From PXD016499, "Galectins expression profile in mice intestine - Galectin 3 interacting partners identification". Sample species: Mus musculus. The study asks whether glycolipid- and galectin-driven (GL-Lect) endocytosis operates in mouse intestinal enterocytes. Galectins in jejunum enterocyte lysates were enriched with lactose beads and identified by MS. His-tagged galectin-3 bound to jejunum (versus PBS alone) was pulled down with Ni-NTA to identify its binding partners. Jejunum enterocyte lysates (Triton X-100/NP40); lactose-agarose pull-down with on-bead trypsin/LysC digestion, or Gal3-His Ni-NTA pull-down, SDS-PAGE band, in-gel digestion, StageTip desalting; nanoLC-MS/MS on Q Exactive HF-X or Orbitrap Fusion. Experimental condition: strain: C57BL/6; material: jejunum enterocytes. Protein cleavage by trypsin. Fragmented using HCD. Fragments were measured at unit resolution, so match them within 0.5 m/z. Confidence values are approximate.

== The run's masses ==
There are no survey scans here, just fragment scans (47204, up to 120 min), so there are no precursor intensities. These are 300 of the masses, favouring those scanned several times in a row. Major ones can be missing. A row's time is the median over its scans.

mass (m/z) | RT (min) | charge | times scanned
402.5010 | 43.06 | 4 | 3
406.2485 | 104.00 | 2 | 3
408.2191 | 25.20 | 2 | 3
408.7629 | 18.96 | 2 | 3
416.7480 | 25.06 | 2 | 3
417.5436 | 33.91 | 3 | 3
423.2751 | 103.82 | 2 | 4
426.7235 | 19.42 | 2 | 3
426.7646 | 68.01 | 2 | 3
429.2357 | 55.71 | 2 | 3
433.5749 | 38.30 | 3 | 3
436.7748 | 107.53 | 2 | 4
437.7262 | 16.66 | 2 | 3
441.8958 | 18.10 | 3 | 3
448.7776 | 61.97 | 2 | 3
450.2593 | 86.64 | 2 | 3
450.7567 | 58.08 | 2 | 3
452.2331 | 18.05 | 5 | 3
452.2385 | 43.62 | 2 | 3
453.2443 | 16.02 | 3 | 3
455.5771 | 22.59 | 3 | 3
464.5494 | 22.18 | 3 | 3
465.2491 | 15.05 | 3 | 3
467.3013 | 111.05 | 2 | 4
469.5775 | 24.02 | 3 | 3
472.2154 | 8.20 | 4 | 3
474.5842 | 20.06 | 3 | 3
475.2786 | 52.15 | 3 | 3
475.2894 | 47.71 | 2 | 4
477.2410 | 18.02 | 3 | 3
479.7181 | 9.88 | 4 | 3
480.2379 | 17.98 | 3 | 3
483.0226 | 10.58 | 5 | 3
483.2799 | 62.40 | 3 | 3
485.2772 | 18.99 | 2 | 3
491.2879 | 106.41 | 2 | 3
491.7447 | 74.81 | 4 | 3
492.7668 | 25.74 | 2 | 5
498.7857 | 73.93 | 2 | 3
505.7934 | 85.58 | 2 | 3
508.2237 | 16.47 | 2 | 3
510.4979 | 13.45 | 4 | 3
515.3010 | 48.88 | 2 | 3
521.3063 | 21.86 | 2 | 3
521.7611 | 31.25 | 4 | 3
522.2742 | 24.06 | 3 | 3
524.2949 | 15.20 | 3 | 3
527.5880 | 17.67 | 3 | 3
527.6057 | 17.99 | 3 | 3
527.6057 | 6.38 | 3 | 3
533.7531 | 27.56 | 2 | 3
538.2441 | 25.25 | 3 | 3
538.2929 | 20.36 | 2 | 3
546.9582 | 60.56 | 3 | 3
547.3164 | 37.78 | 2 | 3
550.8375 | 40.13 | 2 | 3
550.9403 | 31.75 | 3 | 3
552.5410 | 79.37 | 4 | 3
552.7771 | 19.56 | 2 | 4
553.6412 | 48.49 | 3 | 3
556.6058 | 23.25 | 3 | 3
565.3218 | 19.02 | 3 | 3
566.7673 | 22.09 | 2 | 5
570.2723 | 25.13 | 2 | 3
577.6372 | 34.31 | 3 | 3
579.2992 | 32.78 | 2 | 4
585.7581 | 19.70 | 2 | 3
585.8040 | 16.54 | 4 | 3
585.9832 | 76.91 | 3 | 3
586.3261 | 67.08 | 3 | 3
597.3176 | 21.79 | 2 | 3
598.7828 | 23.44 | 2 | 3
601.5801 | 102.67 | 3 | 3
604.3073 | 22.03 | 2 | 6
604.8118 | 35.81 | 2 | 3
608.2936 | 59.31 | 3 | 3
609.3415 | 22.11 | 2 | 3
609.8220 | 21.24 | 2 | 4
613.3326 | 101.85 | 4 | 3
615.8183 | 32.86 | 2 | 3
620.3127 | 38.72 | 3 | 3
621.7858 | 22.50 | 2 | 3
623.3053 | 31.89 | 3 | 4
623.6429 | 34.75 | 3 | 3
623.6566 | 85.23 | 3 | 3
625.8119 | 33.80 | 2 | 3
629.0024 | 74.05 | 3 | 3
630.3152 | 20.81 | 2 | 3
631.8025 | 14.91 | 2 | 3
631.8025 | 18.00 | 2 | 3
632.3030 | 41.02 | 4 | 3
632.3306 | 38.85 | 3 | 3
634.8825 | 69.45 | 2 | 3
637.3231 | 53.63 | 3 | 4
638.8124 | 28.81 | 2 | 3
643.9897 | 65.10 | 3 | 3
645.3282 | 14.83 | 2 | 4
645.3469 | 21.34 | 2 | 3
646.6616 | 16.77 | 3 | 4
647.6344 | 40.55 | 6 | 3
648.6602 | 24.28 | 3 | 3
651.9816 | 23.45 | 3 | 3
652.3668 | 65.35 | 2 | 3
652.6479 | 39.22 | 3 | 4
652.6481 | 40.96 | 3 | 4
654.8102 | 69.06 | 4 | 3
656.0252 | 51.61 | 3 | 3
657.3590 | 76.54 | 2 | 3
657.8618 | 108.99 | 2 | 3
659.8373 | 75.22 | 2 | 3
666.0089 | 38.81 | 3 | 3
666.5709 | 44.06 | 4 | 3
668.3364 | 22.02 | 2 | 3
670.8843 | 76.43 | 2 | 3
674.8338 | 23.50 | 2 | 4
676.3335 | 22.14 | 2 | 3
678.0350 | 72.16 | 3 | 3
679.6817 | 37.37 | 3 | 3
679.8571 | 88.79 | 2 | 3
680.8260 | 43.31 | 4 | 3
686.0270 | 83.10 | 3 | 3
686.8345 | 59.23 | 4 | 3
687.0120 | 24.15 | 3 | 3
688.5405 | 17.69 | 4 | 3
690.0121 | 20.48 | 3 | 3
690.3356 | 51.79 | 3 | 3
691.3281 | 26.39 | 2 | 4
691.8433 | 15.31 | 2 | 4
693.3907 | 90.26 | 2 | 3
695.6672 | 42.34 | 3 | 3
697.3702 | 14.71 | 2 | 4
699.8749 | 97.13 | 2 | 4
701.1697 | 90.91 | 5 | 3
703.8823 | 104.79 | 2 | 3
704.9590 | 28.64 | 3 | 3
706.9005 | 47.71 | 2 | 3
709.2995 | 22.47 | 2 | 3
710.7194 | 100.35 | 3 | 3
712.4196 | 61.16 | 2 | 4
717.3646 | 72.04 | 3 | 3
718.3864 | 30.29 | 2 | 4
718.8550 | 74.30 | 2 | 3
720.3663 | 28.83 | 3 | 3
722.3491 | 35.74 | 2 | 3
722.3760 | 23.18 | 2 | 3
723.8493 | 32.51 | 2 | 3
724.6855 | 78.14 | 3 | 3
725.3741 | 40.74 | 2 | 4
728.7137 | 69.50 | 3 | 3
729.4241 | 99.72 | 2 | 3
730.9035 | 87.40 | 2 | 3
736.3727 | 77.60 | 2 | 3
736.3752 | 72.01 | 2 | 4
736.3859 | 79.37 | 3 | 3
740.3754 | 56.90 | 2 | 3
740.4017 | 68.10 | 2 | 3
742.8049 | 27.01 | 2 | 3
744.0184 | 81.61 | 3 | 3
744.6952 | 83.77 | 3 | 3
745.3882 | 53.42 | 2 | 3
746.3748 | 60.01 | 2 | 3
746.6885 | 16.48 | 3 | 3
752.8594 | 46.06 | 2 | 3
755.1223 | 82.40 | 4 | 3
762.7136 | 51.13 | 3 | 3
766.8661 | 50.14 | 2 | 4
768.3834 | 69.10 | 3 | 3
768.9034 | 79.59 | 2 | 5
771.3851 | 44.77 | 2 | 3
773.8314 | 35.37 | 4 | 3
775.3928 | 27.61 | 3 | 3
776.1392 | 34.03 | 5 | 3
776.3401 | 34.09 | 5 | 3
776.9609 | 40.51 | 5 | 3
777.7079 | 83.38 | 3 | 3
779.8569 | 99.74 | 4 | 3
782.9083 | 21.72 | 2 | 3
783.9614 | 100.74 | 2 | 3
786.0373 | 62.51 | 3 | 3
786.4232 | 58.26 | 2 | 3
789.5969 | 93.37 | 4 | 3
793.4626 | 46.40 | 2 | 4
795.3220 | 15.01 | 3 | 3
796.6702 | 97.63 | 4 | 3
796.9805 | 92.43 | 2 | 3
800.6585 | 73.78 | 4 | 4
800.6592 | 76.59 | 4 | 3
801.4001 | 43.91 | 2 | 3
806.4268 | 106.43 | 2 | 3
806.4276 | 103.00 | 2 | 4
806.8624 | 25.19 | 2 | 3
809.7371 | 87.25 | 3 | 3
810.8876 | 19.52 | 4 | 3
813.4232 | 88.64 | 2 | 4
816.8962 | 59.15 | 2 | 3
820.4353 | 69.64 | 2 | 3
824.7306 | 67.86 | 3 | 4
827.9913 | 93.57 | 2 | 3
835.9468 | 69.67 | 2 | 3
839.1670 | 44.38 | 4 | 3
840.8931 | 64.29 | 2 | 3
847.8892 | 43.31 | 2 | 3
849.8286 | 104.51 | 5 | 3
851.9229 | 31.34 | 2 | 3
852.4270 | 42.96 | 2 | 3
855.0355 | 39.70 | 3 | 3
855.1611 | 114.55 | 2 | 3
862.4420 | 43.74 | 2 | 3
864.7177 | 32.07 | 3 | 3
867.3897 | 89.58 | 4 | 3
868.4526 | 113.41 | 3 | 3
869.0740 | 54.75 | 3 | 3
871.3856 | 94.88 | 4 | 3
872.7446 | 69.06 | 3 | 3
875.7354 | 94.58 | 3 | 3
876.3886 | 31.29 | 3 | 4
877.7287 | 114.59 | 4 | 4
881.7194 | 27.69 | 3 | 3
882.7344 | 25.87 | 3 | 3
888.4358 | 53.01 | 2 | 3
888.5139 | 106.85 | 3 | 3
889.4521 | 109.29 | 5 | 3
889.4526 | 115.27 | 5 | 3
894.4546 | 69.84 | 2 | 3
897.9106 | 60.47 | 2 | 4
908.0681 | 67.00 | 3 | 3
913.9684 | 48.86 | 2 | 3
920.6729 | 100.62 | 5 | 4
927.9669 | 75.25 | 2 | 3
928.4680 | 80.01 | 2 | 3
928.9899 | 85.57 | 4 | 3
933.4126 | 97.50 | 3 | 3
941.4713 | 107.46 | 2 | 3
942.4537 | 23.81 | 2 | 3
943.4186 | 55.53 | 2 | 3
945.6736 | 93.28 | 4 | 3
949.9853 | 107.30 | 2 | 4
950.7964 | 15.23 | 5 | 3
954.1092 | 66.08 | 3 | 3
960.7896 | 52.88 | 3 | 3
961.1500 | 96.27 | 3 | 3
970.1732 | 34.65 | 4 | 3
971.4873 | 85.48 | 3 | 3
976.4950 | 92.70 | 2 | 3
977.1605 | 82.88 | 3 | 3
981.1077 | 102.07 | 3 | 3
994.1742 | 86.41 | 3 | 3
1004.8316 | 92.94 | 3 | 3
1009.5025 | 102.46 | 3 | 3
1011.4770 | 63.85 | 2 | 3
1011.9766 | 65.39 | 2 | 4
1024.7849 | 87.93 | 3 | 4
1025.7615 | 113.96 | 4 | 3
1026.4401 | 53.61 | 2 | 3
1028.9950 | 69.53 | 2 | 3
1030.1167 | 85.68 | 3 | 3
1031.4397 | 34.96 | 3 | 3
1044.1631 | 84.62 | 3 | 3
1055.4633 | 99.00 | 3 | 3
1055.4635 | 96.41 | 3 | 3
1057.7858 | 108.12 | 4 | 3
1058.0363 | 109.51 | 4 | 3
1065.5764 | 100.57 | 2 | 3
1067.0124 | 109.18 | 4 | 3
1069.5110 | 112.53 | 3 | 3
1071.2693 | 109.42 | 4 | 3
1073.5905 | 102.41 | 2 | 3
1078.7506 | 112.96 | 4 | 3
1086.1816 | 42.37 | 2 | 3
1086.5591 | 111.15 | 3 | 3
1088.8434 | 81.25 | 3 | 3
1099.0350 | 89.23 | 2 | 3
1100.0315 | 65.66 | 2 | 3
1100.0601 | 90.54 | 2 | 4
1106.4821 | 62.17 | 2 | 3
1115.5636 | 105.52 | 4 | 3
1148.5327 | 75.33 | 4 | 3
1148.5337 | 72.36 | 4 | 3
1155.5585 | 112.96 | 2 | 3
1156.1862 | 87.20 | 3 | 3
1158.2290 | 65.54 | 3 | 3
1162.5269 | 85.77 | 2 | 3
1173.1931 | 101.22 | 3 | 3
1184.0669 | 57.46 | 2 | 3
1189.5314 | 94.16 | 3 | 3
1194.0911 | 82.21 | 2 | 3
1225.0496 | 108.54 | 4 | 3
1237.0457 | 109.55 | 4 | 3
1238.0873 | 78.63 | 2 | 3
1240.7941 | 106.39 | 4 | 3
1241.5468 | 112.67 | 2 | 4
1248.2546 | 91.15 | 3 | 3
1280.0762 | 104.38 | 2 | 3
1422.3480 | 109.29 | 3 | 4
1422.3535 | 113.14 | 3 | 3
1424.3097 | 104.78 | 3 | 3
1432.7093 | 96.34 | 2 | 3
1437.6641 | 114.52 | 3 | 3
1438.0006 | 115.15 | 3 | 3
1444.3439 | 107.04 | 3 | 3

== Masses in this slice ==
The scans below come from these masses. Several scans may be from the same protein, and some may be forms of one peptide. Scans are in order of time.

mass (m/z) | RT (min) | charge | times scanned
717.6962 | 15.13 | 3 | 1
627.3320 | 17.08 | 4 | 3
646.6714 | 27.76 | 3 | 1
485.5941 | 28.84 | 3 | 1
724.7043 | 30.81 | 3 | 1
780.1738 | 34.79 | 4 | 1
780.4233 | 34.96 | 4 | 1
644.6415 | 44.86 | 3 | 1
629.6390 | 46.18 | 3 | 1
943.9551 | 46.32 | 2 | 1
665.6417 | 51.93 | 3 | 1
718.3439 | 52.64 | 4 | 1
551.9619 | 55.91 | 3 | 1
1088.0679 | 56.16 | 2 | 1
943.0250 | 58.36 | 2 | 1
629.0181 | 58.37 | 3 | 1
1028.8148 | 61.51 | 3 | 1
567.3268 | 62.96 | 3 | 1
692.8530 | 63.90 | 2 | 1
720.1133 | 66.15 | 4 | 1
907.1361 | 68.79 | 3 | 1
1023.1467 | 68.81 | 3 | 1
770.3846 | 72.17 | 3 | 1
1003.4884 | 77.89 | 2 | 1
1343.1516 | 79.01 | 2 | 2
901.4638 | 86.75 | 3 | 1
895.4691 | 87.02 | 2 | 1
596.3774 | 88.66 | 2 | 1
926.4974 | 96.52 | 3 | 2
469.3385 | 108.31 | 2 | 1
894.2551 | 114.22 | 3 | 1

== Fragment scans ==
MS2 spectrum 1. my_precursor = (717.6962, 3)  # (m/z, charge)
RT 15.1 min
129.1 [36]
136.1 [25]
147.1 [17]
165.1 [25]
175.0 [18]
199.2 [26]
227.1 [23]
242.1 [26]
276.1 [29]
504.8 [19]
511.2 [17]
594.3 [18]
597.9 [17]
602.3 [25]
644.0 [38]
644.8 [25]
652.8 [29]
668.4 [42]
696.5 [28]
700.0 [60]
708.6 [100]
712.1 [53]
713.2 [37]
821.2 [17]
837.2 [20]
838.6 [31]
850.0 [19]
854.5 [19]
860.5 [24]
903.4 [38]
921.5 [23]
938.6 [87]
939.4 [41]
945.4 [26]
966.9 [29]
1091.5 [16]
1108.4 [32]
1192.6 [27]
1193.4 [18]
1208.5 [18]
Candidates:
1) FQAEMEKGLGKDTNPTASVK [confident]
Marked peaks: 147.1 y(1); 602.3 y(6); 644.0 y(13)^2; 708.6 y(14)^2; 838.6 y(16)^2; 938.6 y(18)^2; 276.1 b(2); 921.5 b(8); 1091.5 b(10); 129.1 y(1)-H2O; 903.4 y(17)^2 or b(8)-H2O; 712.1 p-H2O^3

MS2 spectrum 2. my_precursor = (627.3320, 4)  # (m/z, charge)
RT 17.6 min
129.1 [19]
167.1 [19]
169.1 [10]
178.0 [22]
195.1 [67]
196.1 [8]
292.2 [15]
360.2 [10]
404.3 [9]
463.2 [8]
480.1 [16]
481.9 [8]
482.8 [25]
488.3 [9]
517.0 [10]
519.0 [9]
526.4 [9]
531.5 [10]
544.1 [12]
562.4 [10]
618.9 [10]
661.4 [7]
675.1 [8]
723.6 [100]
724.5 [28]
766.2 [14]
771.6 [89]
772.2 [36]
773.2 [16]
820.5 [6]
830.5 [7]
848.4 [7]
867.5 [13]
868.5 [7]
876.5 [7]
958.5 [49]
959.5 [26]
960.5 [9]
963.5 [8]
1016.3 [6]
Candidates:
1) GHPALEDKNVPVYKPQTLDTQR [confident]
Marked peaks: 404.3 y(3); 519.0 y(4); 958.5 y(8); 480.1 y(8)^2; 544.1 y(9)^2; 675.1 y(11)^2; 723.6 y(12)^2; 482.8 y(12)^3; 1016.3 y(17)^2; 771.6 y(20)^3; 195.1 b(2); 292.2 b(3); 848.4 b(8); 481.9 b(9)^2; 531.5 b(10)^2; 517.0 b(14)^3; 167.1 a(2); 820.5 a(8); 959.5 y(8) 13C

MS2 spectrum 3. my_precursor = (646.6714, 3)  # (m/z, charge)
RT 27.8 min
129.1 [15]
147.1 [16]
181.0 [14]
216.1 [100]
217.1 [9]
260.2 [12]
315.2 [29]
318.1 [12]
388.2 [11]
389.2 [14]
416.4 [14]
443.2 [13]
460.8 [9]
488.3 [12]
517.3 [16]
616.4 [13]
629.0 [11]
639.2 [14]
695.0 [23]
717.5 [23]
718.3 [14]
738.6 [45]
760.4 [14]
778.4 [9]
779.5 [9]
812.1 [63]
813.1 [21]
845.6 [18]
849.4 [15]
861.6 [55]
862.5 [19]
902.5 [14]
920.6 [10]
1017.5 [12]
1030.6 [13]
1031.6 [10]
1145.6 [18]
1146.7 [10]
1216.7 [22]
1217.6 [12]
Candidates:
1) KSQVFSTAADGQTQVEIK as its M+1 isotope [probable]
Marked peaks: 147.1 y(1); 260.2 y(2); 389.2 y(3); 488.3 y(4); 616.4 y(5); 717.5 y(6); 845.6 y(7); 902.5 y(8); 1017.5 y(9); 861.6 y(16)^2; 216.1 b(2); 443.2 b(4); 778.4 b(7); 849.4 b(8); 920.6 b(9); 460.8 b(9)^2; 129.1 y(1)-H2O; 760.4 b(7)-H2O; 718.3 y(6) 13C

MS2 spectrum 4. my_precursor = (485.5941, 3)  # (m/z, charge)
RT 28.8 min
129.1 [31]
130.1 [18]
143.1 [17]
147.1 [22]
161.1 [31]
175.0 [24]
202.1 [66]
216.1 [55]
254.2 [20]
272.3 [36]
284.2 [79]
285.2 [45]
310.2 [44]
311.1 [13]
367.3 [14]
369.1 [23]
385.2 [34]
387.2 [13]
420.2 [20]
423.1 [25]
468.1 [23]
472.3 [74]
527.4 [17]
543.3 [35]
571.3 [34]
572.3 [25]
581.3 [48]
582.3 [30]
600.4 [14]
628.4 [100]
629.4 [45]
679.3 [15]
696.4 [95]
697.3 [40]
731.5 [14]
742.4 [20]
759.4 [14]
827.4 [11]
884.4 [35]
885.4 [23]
Candidates:
1) LRTTVGMDGTLYK [confident]
Marked peaks: 147.1 y(1); 310.2 y(2); 423.1 y(3); 581.3 y(5); 696.4 y(6); 827.4 y(7); 884.4 y(8); 472.3 b(4); 571.3 b(5); 628.4 b(6); 759.4 b(7); 129.1 y(1)-H2O; 679.3 y(6)-NH3; 742.4 b(7)-NH3; 629.4 b(6) 13C; 697.3 y(6) 13C; 885.4 y(8) 13C

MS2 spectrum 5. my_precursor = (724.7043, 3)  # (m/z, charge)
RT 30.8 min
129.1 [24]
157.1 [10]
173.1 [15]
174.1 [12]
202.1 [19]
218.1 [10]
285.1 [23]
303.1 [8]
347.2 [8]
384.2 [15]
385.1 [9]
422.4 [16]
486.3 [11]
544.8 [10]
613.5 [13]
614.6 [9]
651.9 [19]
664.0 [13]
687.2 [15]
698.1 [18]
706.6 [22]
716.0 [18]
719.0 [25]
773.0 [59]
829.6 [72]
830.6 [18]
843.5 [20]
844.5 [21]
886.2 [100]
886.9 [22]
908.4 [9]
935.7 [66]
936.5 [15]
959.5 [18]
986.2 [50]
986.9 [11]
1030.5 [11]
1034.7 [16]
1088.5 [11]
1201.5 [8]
Candidates:
1) NSTVLLSMTHEDQKLQEAK [confident]
Marked peaks: 218.1 y(2); 347.2 y(3); 844.5 y(7); 959.5 y(8); 1088.5 y(9); 544.8 y(9)^2; 613.5 y(10)^2; 664.0 y(11)^2; 773.0 y(13)^2; 829.6 y(14)^2; 886.2 y(15)^2; 935.7 y(16)^2; 986.2 y(17)^2; 202.1 b(2); 303.1 b(3); 129.1 y(1)-H2O; 285.1 b(3)-H2O; 384.2 b(4)-H2O; 719.0 p-H2O^3

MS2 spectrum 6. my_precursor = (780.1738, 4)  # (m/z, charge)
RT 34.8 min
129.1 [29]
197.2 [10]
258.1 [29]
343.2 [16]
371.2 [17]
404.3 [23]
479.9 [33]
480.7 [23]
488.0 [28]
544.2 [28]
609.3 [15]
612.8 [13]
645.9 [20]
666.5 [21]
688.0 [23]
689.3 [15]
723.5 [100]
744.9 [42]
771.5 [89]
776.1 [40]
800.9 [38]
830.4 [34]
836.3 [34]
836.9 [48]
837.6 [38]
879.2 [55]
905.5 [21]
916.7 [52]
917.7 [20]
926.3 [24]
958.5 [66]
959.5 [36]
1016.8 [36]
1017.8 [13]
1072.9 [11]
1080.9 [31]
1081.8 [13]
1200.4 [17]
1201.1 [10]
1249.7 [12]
Against scan 2, the neutral mass is about 611.37 Da heavier. Recurring here: that scan's y(3), y(8), y(8)^2, y(12)^2 and y(20)^3. Moved by the same mass, divided by the ion's charge: scan 2's b(10)^2 to 836.9 (b(16)^2 here).
Candidates:
1) AADIIKGHPALEDKNVPVYKPQTLDTQR [confident]
Marked peaks: 404.3 y(3); 958.5 y(8); 479.9 y(8)^2; 1249.7 y(10); 723.5 y(12)^2; 830.4 y(14)^2; 1072.9 y(18)^2; 771.5 y(20)^3; 836.3 y(22)^3; 879.2 y(23)^3; 916.7 y(24)^3; 258.1 b(3); 371.2 b(4); 488.0 b(10)^2; 609.3 b(12)^2; 666.5 b(13)^2; 836.9 b(16)^2; 1016.8 b(19)^2; 1080.9 b(20)^2; 905.5 b(25)^3; 343.2 a(4); 544.2 b(11)^2 or y(9)^2; 776.1 p-H2O^4; 959.5 y(8) 13C

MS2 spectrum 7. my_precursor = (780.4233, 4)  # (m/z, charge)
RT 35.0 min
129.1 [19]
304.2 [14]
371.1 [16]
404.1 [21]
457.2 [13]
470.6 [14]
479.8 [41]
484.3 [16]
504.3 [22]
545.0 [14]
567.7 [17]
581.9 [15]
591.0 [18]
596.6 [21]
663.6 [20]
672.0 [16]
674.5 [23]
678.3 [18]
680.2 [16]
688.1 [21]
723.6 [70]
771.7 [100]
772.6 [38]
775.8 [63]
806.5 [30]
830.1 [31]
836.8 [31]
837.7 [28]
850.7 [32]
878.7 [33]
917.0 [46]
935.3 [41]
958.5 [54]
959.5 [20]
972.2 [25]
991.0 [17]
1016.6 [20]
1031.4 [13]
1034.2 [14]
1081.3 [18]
Candidates:
1) AADIIKGHPALEDKNVPVYKPQTLDTQR as its M+1 isotope [probable]
Marked peaks: 404.1 y(3); 958.5 y(8); 479.8 y(8)^2; 723.6 y(12)^2; 830.1 y(14)^2; 596.6 y(15)^3; 771.7 y(20)^3; 371.1 b(4); 484.3 b(5); 806.5 b(8); 836.8 b(16)^2; 935.3 b(18)^2; 678.3 b(19)^3; 775.8 p-H2O^4; 959.5 y(8) 13C

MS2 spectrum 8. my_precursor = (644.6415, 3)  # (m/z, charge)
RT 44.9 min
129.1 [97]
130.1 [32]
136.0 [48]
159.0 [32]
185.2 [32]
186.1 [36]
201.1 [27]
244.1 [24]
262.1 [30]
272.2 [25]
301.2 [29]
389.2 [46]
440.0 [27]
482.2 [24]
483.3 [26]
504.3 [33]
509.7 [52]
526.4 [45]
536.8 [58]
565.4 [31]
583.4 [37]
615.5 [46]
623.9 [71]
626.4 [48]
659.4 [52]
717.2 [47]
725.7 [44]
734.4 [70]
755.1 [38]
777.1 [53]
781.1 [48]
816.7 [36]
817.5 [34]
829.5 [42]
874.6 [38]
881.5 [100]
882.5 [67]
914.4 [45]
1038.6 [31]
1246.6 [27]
Candidates:
1) ANDADKAPMHFMVDTLR [confident]
Marked peaks: 389.2 y(3); 504.3 y(4); 734.4 y(6); 881.5 y(7); 509.7 y(8)^2; 1246.6 y(10); 623.9 y(10)^2; 659.4 y(11)^2; 440.0 y(11)^3; 781.1 y(13)^2; 816.7 y(14)^2; 186.1 b(2); 301.2 b(3); 244.1 b(5)^2; 914.4 b(9); 526.4 b(10)^2; 882.5 y(7) 13C

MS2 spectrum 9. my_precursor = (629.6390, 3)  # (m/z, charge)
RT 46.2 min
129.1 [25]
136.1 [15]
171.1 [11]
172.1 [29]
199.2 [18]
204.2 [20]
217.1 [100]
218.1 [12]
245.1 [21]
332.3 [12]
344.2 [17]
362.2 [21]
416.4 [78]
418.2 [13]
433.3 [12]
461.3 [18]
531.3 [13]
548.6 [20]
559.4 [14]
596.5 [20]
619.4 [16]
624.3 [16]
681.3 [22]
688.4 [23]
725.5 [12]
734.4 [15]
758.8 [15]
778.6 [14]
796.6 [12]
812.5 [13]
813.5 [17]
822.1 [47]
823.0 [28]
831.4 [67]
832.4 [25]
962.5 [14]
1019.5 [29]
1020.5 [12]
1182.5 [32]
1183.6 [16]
Candidates:
1) MLPTYVYGMPDGTEKGK [confident]
Marked peaks: 204.2 y(2); 332.3 y(3); 461.3 y(4); 619.4 y(6); 734.4 y(7); 831.4 y(8); 416.4 y(8)^2; 962.5 y(9); 1019.5 y(10); 1182.5 y(11); 822.1 y(15)^2; 548.6 y(15)^3; 245.1 b(2); 778.6 b(14)^2; 129.1 y(1)-H2O; 217.1 a(2); 136.1 imm Y; 832.4 y(8) 13C; 1020.5 y(10) 13C; 1183.6 y(11) 13C

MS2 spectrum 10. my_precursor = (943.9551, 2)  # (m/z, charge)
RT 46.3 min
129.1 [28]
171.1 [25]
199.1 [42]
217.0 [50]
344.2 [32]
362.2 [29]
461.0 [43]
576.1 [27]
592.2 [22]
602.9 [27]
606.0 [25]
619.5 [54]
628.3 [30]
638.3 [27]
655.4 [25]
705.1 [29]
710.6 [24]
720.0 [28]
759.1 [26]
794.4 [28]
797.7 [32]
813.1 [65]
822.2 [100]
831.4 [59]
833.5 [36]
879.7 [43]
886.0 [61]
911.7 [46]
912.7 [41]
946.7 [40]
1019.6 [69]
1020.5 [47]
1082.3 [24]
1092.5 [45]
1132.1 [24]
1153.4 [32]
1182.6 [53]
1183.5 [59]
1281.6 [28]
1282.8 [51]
The same neutral mass as scan 9, in a different charge state and at about the same time. Recurring here: scan 9's y(4), y(6), y(8), y(10), y(11) and y(15)^2.
Candidates:
1) MLPTYVYGMPDGTEKGK [confident]
Marked peaks: 461.0 y(4); 619.5 y(6); 831.4 y(8); 1019.6 y(10); 1182.6 y(11); 592.2 y(11)^2; 1281.6 y(12); 822.2 y(15)^2; 606.0 b(5); 705.1 b(6); 1153.4 b(10); 129.1 y(1)-H2O; 217.0 a(2); 1020.5 y(10) 13C

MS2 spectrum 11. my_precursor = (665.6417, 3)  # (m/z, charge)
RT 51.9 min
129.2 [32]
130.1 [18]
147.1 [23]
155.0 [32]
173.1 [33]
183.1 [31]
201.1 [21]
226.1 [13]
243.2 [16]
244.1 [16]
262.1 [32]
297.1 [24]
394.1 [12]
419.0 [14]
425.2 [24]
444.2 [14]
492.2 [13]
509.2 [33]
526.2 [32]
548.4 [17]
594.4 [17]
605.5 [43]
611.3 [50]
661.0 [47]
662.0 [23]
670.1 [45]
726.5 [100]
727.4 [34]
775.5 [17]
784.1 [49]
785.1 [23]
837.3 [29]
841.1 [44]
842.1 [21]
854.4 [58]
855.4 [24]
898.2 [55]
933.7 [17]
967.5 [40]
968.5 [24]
Candidates:
1) EANNDLENKIQDWYDK [confident]
Marked peaks: 147.1 y(1); 262.1 y(2); 425.2 y(3); 611.3 y(4); 854.4 y(6); 967.5 y(7); 548.4 y(8)^2; 605.5 y(9)^2; 670.1 y(10)^2; 784.1 y(12)^2; 841.1 y(13)^2; 898.2 y(14)^2; 933.7 y(15)^2; 201.1 b(2); 129.2 y(1)-H2O; 594.4 y(4)-NH3; 837.3 y(6)-NH3; 183.1 b(2)-H2O; 297.1 b(3)-H2O; 526.2 b(5)-H2O; 173.1 a(2); 726.5 y(11)^2 or y(5); 855.4 y(6) 13C; 968.5 y(7) 13C

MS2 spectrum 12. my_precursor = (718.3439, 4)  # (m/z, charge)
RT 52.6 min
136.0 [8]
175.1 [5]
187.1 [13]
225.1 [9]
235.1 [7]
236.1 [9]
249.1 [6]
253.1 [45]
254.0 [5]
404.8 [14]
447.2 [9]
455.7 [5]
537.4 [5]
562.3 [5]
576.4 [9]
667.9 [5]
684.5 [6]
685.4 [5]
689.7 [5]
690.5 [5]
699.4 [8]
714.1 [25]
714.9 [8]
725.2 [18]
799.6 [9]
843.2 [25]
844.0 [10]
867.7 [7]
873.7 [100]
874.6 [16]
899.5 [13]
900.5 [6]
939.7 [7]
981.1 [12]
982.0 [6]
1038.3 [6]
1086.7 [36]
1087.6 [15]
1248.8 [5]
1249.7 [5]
Candidates:
1) DHPVIHPNYLSTETDVEDFRQCVR [probable]
Marked peaks: 175.1 y(1); 404.8 y(6)^2; 576.4 y(9)^2; 684.5 y(11)^2; 799.6 y(13)^2; 843.2 y(14)^2; 981.1 y(16)^2; 1038.3 y(17)^2; 1086.7 y(18)^2; 725.2 y(18)^3; 873.7 y(22)^3; 253.1 b(2); 562.3 b(5); 699.4 b(6); 455.7 b(8)^2; 537.4 b(9)^2; 1248.8 y(10)-H2O; 1249.7 y(10)-NH3; 235.1 b(2)-H2O; 236.1 b(2)-NH3; 225.1 a(2) or b(4)^2; 899.5 y(15)^2 or b(23)^3; 714.1 p-H2O^4; 136.0 imm Y

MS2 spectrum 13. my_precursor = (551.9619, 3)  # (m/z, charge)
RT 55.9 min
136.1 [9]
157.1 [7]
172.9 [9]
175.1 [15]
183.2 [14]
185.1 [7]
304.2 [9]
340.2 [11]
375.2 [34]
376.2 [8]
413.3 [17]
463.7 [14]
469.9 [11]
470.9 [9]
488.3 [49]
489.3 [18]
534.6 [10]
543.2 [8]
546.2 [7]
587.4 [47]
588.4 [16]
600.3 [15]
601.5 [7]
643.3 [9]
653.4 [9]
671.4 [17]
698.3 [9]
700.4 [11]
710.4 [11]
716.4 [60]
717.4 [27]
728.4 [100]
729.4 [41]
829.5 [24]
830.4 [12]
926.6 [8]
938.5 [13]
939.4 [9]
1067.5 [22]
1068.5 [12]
Candidates:
1) RWAEGAGPLEVLAER [confident]
Marked peaks: 175.1 y(1); 304.2 y(2); 375.2 y(3); 488.3 y(4); 587.4 y(5); 716.4 y(6); 829.5 y(7); 926.6 y(8); 463.7 y(8)^2; 543.2 b(4); 600.3 b(5); 671.4 b(6); 728.4 b(7); 413.3 b(8)^2; 938.5 b(9); 469.9 b(9)^2; 1067.5 b(10); 534.6 b(10)^2; 157.1 y(1)-H2O; 653.4 b(6)-H2O; 710.4 b(7)-H2O; 643.3 a(6); 546.2 p-H2O^3; 376.2 y(3) 13C; 489.3 y(4) 13C; 588.4 y(5) 13C; 717.4 y(6) 13C; 729.4 b(7) 13C; 830.4 y(7) 13C; 939.4 b(9) 13C; 1068.5 b(10) 13C

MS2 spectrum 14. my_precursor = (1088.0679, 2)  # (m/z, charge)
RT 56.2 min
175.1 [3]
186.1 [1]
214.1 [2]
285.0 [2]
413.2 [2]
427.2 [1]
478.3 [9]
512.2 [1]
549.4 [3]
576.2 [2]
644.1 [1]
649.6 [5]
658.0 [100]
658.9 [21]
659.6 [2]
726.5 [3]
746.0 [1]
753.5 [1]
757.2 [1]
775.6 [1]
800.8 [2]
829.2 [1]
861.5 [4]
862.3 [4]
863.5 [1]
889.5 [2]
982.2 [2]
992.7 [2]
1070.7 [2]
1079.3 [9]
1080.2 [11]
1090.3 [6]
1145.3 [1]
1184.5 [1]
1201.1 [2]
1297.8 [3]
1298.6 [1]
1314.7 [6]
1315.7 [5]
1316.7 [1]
Candidates:
1) NVAQYGLDPATRYPNLNLR [confident]
Marked peaks: 175.1 y(1); 726.5 y(6); 889.5 y(7); 1314.7 y(11); 658.0 y(11)^2; 800.8 y(14)^2; 214.1 b(2); 285.0 b(3); 413.2 b(4); 861.5 b(8); 1297.8 y(11)-NH3; 186.1 a(2); 1079.3 p-H2O^2; 1298.6 y(11)-NH3 13C; 1315.7 y(11) 13C

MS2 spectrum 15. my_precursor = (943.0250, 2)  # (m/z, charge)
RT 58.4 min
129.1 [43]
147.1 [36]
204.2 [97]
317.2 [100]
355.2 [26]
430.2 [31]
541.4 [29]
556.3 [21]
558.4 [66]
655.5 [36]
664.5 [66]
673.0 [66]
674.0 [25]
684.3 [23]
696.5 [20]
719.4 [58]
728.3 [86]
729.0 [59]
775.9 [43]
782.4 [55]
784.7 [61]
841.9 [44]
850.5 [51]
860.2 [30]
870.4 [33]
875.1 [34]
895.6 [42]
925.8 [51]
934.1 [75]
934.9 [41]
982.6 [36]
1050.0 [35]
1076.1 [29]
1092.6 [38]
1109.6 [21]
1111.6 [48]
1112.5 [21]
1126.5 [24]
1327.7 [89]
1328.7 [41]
Candidates:
1) LGVLRQDLSETDQLLGK [confident]
Marked peaks: 147.1 y(1); 204.2 y(2); 317.2 y(3); 430.2 y(4); 558.4 y(5); 782.4 b(7); 895.6 b(8); 982.6 b(9); 1111.6 b(10); 556.3 b(10)^2; 1327.7 b(12); 664.5 b(12)^2; 129.1 y(1)-H2O; 541.4 y(5)-NH3; 355.2 a(4); 934.1 p-H2O^2; 1112.5 b(10) 13C; 1328.7 b(12) 13C

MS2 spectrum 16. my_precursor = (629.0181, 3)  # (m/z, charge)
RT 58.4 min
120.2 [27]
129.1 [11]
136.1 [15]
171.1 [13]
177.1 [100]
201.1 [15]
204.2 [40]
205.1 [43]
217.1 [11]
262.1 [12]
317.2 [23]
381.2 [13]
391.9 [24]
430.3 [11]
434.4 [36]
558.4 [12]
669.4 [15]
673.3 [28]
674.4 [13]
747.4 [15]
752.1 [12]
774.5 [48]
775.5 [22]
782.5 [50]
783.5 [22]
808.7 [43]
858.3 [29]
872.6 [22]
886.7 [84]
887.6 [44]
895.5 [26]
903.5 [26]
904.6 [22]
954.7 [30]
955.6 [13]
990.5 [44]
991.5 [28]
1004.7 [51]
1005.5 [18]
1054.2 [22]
Same neutral mass as scan 15, in a different charge state and at about the same time. Recurring here: that scan's b(7), b(8), y(2), y(3), y(4) and y(5).
Candidates:
1) LGVLRQDLSETDQLLGK [confident]
Marked peaks: 204.2 y(2); 317.2 y(3); 430.3 y(4); 558.4 y(5); 673.3 y(6); 774.5 y(7); 903.5 y(8); 990.5 y(9); 752.1 y(13)^2; 808.7 y(14)^2; 858.3 y(15)^2; 886.7 y(16)^2; 171.1 b(2); 782.5 b(7); 391.9 b(7)^2; 895.5 b(8); 129.1 y(1)-H2O; 674.4 y(6) 13C; 775.5 y(7) 13C; 783.5 b(7) 13C; 991.5 y(9) 13C

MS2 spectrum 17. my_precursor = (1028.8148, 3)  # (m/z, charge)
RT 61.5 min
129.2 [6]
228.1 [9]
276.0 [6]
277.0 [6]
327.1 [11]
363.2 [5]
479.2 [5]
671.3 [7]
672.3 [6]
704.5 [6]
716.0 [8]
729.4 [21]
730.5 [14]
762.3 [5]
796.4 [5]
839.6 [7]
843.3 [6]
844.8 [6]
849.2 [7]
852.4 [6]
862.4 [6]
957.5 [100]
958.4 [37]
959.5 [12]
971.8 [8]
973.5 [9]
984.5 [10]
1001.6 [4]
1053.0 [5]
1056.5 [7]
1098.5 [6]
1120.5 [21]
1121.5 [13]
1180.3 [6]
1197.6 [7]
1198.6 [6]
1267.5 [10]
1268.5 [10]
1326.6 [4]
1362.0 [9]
Candidates:
1) VQVSQEGQQNVQM[Oxidation]ESQFYPMPNEITR as its M+1 isotope [probable]
Marked peaks: 729.4 y(6); 957.5 y(8); 479.2 y(8)^2; 1120.5 y(9); 1267.5 y(10); 228.1 b(2); 327.1 b(3); 671.3 b(6); 984.5 b(9); 1098.5 b(10); 1197.6 b(11); 844.8 b(15)^2; 843.3 y(7)-NH3; 1326.6 y(22)-H2O^2; 973.5 b(17)-H2O^2; 958.4 y(8) 13C; 1121.5 y(9) 13C; 1198.6 b(11) 13C; 1268.5 y(10) 13C

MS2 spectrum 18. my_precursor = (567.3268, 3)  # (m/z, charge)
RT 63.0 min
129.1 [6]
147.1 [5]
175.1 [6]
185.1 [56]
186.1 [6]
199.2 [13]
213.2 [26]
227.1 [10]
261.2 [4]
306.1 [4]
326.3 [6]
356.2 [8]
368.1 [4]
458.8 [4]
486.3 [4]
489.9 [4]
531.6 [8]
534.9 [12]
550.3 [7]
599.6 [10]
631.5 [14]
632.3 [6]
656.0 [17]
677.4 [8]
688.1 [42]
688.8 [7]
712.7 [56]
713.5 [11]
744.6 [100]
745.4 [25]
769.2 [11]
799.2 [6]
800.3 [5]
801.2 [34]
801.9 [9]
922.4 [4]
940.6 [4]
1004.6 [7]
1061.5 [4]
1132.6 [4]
Candidates:
1) VLLLEAGPKDLLM[Oxidation]GSK [confident]
Marked peaks: 147.1 y(1); 1004.6 y(9); 1061.5 y(10); 531.6 y(10)^2; 1132.6 y(11); 631.5 y(12)^2; 688.1 y(13)^2; 744.6 y(14)^2; 801.2 y(15)^2; 213.2 b(2); 326.3 b(3); 129.1 y(1)-H2O; 550.3 b(5)-H2O; 185.1 a(2)

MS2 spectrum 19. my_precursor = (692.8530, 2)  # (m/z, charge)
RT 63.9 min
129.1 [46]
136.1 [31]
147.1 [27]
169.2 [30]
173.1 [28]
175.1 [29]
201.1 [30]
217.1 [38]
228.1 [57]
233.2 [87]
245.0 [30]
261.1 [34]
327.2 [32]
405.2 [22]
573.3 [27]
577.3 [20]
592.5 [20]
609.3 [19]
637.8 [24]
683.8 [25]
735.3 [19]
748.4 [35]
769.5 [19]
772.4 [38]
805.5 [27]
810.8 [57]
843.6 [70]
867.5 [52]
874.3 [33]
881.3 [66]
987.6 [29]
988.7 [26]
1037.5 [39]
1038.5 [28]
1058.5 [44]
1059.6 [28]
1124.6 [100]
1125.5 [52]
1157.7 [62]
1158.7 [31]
Candidates:
1) M[Oxidation]ISGLYMGELVR [probable]
Marked peaks: 175.1 y(1); 573.3 y(5); 867.5 y(7); 1037.5 y(9); 1124.6 y(10); 261.1 b(2); 405.2 b(4); 233.2 a(2); 683.8 p-H2O^2; 136.1 imm Y; 1038.5 y(9) 13C; 1125.5 y(10) 13C

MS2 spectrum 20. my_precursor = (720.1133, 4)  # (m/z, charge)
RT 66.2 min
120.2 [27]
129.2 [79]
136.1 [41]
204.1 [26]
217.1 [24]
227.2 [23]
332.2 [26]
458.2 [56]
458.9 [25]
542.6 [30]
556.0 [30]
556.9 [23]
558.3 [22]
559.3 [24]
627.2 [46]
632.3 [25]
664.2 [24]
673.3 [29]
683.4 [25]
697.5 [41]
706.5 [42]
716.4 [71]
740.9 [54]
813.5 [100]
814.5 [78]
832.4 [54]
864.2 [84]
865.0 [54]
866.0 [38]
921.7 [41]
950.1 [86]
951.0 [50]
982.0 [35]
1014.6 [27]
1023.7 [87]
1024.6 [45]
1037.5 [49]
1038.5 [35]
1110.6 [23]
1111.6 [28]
Candidates:
1) KFIQDSIFGLCPHMTEDNKDLIQGK [probable]
Marked peaks: 204.1 y(2); 332.2 y(3); 558.3 y(5); 673.3 y(6); 813.5 y(14)^2; 921.7 y(16)^2; 950.1 y(17)^2; 1023.7 y(18)^2; 632.3 b(5); 832.4 b(7); 627.2 b(11)^2; 982.0 b(17)^2; 129.2 y(1)-H2O; 1014.6 y(18)-H2O^2; 120.2 imm F

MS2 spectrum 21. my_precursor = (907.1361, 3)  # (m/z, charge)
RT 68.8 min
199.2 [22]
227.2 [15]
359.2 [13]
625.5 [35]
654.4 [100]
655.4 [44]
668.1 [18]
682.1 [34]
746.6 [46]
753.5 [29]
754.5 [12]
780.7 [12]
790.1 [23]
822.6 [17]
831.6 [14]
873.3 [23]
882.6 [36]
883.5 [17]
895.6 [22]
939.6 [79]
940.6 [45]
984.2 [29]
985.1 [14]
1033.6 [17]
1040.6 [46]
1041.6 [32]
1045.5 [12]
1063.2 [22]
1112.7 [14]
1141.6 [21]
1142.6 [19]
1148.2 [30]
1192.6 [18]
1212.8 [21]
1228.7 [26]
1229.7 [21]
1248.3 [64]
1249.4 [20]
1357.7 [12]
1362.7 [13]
Candidates:
1) KTFSHELSDFGLESTTGEVPVVAIR [confident]
Marked peaks: 359.2 y(3); 654.4 y(6); 753.5 y(7); 882.6 y(8); 939.6 y(9); 1040.6 y(10); 1141.6 y(11); 1228.7 y(12); 1357.7 y(13); 895.6 y(17)^2; 1045.5 b(9); 1192.6 b(10); 625.5 b(11)^2; 1362.7 b(12); 682.1 b(12)^2; 746.6 b(13)^2; 790.1 b(14)^2; 984.2 b(18)^2; 1033.6 b(19)^2; 831.6 b(15)-H2O^2; 655.4 y(6) 13C; 754.5 y(7) 13C; 883.5 y(8) 13C; 940.6 y(9) 13C; 1041.6 y(10) 13C; 1142.6 y(11) 13C; 1229.7 y(12) 13C

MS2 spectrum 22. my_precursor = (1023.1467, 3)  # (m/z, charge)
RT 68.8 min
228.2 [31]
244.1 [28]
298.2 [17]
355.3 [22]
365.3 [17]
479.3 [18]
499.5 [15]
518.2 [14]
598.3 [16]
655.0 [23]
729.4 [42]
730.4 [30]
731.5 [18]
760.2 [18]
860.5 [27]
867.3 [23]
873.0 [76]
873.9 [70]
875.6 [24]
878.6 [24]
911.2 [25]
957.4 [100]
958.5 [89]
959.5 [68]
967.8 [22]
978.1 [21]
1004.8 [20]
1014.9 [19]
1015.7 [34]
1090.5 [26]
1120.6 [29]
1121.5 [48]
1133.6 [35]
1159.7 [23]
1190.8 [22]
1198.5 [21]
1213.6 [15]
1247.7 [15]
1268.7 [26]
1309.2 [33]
Candidates:
1) VQVSQEGQQNVQMESQFYPMPNEITR [possible]
Marked peaks: 518.2 y(4); 729.4 y(6); 365.3 y(6)^2; 860.5 y(7); 957.4 y(8); 479.3 y(8)^2; 1120.6 y(9); 228.2 b(2)

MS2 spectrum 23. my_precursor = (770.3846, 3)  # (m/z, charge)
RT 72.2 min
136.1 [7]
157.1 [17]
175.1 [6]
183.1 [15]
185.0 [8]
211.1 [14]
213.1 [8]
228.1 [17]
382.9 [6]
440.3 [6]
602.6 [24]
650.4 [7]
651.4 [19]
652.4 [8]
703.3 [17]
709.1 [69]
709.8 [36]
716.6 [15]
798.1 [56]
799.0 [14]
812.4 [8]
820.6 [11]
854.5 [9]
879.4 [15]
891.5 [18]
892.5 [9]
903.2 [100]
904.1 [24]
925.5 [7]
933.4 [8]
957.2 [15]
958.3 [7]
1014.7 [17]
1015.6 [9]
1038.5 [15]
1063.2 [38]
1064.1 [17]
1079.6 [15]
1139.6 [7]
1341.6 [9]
Candidates:
1) AIPDGSENGEFLSLDLGGSKFR [probable]
Marked peaks: 175.1 y(1); 651.4 y(6); 382.9 y(7)^2; 879.4 y(8); 440.3 y(8)^2; 1079.6 y(10); 820.6 y(15)^2; 957.2 y(18)^2; 1014.7 y(19)^2; 1063.2 y(20)^2; 709.1 y(20)^3; 185.0 b(2); 650.4 b(13)-H2O^2; 157.1 a(2) or y(1)-H2O; 652.4 y(6) 13C

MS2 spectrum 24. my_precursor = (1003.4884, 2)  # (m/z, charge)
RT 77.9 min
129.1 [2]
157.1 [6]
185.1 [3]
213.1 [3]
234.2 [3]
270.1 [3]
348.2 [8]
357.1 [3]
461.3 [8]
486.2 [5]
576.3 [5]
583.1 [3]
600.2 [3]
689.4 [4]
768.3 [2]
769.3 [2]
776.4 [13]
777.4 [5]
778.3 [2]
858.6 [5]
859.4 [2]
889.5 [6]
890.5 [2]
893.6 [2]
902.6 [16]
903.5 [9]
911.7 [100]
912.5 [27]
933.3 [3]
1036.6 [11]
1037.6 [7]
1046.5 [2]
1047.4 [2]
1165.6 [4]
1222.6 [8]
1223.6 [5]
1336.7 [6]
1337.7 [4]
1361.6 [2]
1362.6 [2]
Compared with scan 23, this peptide measures about 303.17 Da lighter. Recurring here: scan 23's b(2). Shifted by that mass, divided by the ion's charge: that scan's y(6) to 348.2 (y(4) here), y(8) to 576.3 (y(6) here), y(10) to 776.4 (y(8) here), y(20)^2 to 911.7 (y(18)^2 here).
Candidates:
1) AIPDGSENGEFLSLDLGGSK [confident]
Marked peaks: 234.2 y(2); 348.2 y(4); 461.3 y(5); 576.3 y(6); 689.4 y(7); 776.4 y(8); 889.5 y(9); 1036.6 y(10); 1165.6 y(11); 1222.6 y(12); 1336.7 y(13); 911.7 y(18)^2; 185.1 b(2); 129.1 y(1)-H2O; 902.6 y(18)-H2O^2; 157.1 a(2); 777.4 y(8) 13C; 890.5 y(9) 13C; 1037.6 y(10) 13C; 1223.6 y(12) 13C; 1337.7 y(13) 13C

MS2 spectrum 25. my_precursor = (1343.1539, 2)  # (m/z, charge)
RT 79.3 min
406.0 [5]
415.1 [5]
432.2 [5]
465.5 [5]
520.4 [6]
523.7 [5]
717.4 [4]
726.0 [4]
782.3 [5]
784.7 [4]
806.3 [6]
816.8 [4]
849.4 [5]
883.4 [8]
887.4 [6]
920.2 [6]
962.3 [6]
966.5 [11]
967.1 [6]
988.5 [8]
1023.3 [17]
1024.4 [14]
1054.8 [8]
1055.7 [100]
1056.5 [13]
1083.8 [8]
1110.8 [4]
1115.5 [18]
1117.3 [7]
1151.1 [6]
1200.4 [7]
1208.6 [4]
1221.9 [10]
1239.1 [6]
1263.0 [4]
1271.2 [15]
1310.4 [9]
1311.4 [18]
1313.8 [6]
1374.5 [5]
Candidates: unassigned

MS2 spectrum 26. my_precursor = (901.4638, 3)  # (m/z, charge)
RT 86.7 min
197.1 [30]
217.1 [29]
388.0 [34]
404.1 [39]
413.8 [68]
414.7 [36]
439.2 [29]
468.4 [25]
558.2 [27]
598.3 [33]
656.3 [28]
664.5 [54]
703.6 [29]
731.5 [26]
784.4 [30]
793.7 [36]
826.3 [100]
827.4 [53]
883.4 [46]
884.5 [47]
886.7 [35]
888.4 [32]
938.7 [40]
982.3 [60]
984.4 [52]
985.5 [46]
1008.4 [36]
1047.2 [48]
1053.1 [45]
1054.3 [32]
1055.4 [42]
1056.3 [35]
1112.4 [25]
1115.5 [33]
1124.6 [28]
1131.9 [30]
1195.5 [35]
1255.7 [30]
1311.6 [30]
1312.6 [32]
Candidates:
1) VLTYGCCSEPYPDVTFTLLLRRR [possible]
Marked peaks: 826.3 y(6); 413.8 y(6)^2; 982.3 y(16)^2; 1195.5 y(20)^2; 1053.1 b(10); 888.4 b(16)^2; 938.7 b(17)^2 or y(15)^2; 827.4 y(6) 13C

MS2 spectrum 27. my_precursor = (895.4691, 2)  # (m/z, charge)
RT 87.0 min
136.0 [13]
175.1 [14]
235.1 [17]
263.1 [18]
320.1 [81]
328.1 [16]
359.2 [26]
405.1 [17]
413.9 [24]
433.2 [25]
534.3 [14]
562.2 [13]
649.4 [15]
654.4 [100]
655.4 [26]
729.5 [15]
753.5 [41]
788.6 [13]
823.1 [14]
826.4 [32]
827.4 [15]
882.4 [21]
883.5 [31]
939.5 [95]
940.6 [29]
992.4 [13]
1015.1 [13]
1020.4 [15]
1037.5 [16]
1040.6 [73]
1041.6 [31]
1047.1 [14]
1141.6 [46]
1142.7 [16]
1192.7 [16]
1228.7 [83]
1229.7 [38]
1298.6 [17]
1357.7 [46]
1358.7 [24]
Compared with scan 21, this peptide measures about 929.46 Da lighter. The peaks in common include scan 21's y(6), y(7), y(8), y(9), y(10), y(11), y(12) and y(13). Moved by the same mass: that scan's b(10) to 263.1 (b(2) here), b(12) to 433.2 (b(4) here).
Candidates:
1) DFGLESTTGEVPVVAIR [confident]
Marked peaks: 175.1 y(1); 359.2 y(3); 654.4 y(6); 753.5 y(7); 882.4 y(8); 939.5 y(9); 1040.6 y(10); 1141.6 y(11); 1228.7 y(12); 1357.7 y(13); 263.1 b(2); 320.1 b(3); 433.2 b(4); 562.2 b(5); 649.4 b(6); 1037.5 b(10); 235.1 a(2); 534.3 a(5); 655.4 y(6) 13C; 940.6 y(9) 13C; 1041.6 y(10) 13C; 1142.7 y(11) 13C; 1229.7 y(12) 13C; 1358.7 y(13) 13C

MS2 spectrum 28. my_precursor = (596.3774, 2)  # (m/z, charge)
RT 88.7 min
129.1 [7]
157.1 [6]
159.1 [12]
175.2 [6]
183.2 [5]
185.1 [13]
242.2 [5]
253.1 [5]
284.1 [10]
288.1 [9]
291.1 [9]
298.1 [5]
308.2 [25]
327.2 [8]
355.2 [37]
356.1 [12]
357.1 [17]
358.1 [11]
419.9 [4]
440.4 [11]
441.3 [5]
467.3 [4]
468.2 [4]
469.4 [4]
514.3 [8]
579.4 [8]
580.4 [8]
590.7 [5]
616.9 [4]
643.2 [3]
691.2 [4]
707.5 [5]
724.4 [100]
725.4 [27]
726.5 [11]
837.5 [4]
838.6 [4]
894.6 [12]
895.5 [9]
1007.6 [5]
Candidates:
1) LALGIPLPELR [likely]
2) IALGLPIPEIR [unlikely]
The sequence fits with Ile and with Leu.
Marked peaks under the best match: 175.2 y(1); 288.1 y(2); 514.3 y(4); 724.4 y(6); 837.5 y(7); 894.6 y(8); 1007.6 y(9); 185.1 b(2); 298.1 b(3); 355.2 b(4); 468.2 b(5); 707.5 y(6)-NH3; 327.2 a(4); 440.4 a(5); 356.1 b(4) 13C; 725.4 y(6) 13C

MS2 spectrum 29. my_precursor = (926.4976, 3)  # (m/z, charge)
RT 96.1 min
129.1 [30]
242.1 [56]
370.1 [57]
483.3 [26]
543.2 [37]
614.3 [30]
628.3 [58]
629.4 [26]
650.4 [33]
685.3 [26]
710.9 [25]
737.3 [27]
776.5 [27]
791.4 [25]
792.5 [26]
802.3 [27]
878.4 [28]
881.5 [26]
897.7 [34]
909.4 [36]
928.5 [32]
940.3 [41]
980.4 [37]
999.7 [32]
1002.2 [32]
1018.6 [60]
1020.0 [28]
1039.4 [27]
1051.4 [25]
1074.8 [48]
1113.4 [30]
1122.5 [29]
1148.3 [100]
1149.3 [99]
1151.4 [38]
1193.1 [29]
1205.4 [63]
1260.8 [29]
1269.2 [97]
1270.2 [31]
Candidates: unassigned

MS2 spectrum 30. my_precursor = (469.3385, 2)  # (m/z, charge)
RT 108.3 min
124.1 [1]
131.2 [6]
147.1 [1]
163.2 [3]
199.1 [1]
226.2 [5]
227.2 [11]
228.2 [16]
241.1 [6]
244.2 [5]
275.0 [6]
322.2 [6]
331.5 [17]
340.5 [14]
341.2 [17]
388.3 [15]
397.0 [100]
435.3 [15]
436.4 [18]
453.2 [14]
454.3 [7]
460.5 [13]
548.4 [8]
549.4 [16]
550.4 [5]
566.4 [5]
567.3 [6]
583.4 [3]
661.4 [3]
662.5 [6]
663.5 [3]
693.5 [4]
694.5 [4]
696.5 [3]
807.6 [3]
Candidates: unknown

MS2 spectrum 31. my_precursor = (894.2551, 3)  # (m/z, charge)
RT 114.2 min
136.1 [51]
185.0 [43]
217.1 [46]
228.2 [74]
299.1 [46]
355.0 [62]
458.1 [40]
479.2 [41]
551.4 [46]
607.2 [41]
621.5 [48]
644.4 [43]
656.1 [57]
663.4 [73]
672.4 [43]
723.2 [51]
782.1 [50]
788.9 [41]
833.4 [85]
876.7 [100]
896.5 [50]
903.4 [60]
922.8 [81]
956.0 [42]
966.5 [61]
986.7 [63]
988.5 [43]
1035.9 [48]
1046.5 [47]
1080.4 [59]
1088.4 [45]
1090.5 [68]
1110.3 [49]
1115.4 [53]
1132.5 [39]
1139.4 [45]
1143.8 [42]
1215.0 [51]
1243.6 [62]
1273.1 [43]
Candidates: not identified

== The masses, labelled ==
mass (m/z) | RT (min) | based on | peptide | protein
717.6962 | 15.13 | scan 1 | FQAEMEKGLGKDTNPTASVK | Hkdc1
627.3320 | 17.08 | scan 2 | GHPALEDKNVPVYKPQTLDTQR | Chdh
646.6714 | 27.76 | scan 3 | KSQVFSTAADGQTQVEIK as its M+1 isotope | Hspa9
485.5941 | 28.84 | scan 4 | LRTTVGMDGTLYK | Hkdc1
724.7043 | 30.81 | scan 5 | NSTVLLSMTHEDQKLQEAK | Arhgef5
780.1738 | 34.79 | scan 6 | AADIIKGHPALEDKNVPVYKPQTLDTQR | Chdh
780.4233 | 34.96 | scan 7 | AADIIKGHPALEDKNVPVYKPQTLDTQR as its M+1 isotope | Chdh
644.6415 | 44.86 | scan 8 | ANDADKAPMHFMVDTLR | Serhl
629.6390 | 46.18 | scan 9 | MLPTYVYGMPDGTEKGK | Hkdc1
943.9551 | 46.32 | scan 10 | MLPTYVYGMPDGTEKGK | Hkdc1
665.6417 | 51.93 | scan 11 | EANNDLENKIQDWYDK | KRT9 of Homo sapiens (or a close relative), a contaminant
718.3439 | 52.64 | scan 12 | DHPVIHPNYLSTETDVEDFRQCVR | Chdh
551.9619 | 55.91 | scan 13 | RWAEGAGPLEVLAER | Mical1
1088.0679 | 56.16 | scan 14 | NVAQYGLDPATRYPNLNLR | Mical1
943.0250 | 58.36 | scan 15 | LGVLRQDLSETDQLLGK | Mical1
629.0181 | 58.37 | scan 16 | LGVLRQDLSETDQLLGK | Mical1
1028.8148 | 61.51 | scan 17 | VQVSQEGQQNVQM[Oxidation]ESQFYPMPNEITR as its M+1 isotope | Hkdc1
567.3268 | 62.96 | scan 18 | VLLLEAGPKDLLM[Oxidation]GSK | Chdh
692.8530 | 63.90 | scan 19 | M[Oxidation]ISGLYMGELVR | Hkdc1
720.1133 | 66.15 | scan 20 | KFIQDSIFGLCPHMTEDNKDLIQGK | Pdia3
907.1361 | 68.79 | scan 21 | KTFSHELSDFGLESTTGEVPVVAIR | Pdia3
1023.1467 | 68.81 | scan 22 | VQVSQEGQQNVQMESQFYPMPNEITR (uncertain) | Hkdc1, if the peptide is right
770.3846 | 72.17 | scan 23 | AIPDGSENGEFLSLDLGGSKFR | Hkdc1
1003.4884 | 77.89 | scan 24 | AIPDGSENGEFLSLDLGGSK | Hkdc1
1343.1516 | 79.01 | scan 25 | no label | -
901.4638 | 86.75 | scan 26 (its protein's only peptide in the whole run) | VLTYGCCSEPYPDVTFTLLLRRR (only a guess) | Chrna10, if the peptide is right (rests on one peptide)
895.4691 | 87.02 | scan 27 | DFGLESTTGEVPVVAIR | Pdia3
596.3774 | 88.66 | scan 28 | LALGIPLPELR (I or L uncertain) | Cad (or a close relative)
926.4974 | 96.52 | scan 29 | no label | -
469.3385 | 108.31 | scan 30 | no label | -
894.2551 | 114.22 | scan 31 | no label | -

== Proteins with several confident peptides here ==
- Scans 1, 4, 9, 10, 17, 19, 23 and 24: 7 peptides of Hexokinase HKDC1 (Hkdc1, Q91W97). These scans cover residues 43-62, 70-91, 95-120, 296-307, 406-418 and 511-527 of its 915 residues. Scan 22 may belong here too.
- Scans 2, 6, 7, 12 and 18: 4 peptides of Choline dehydrogenase, mitochondrial (Chdh, Q8BJ64). These scans cover residues 69-84, 446-469 and 569-596 of its 596 residues.
- Scans 13, 14, 15 and 16: 3 peptides of [F-actin]-monooxygenase MICAL1 (Mical1, Q8VDP3). These scans cover residues 306-322, 422-436 and 454-472 of its 1048 residues.
- Scans 20, 21 and 27: 3 peptides of Protein disulfide-isomerase A3 (Pdia3, P27773). These scans cover residues 234-258 and 305-329 of its 505 residues.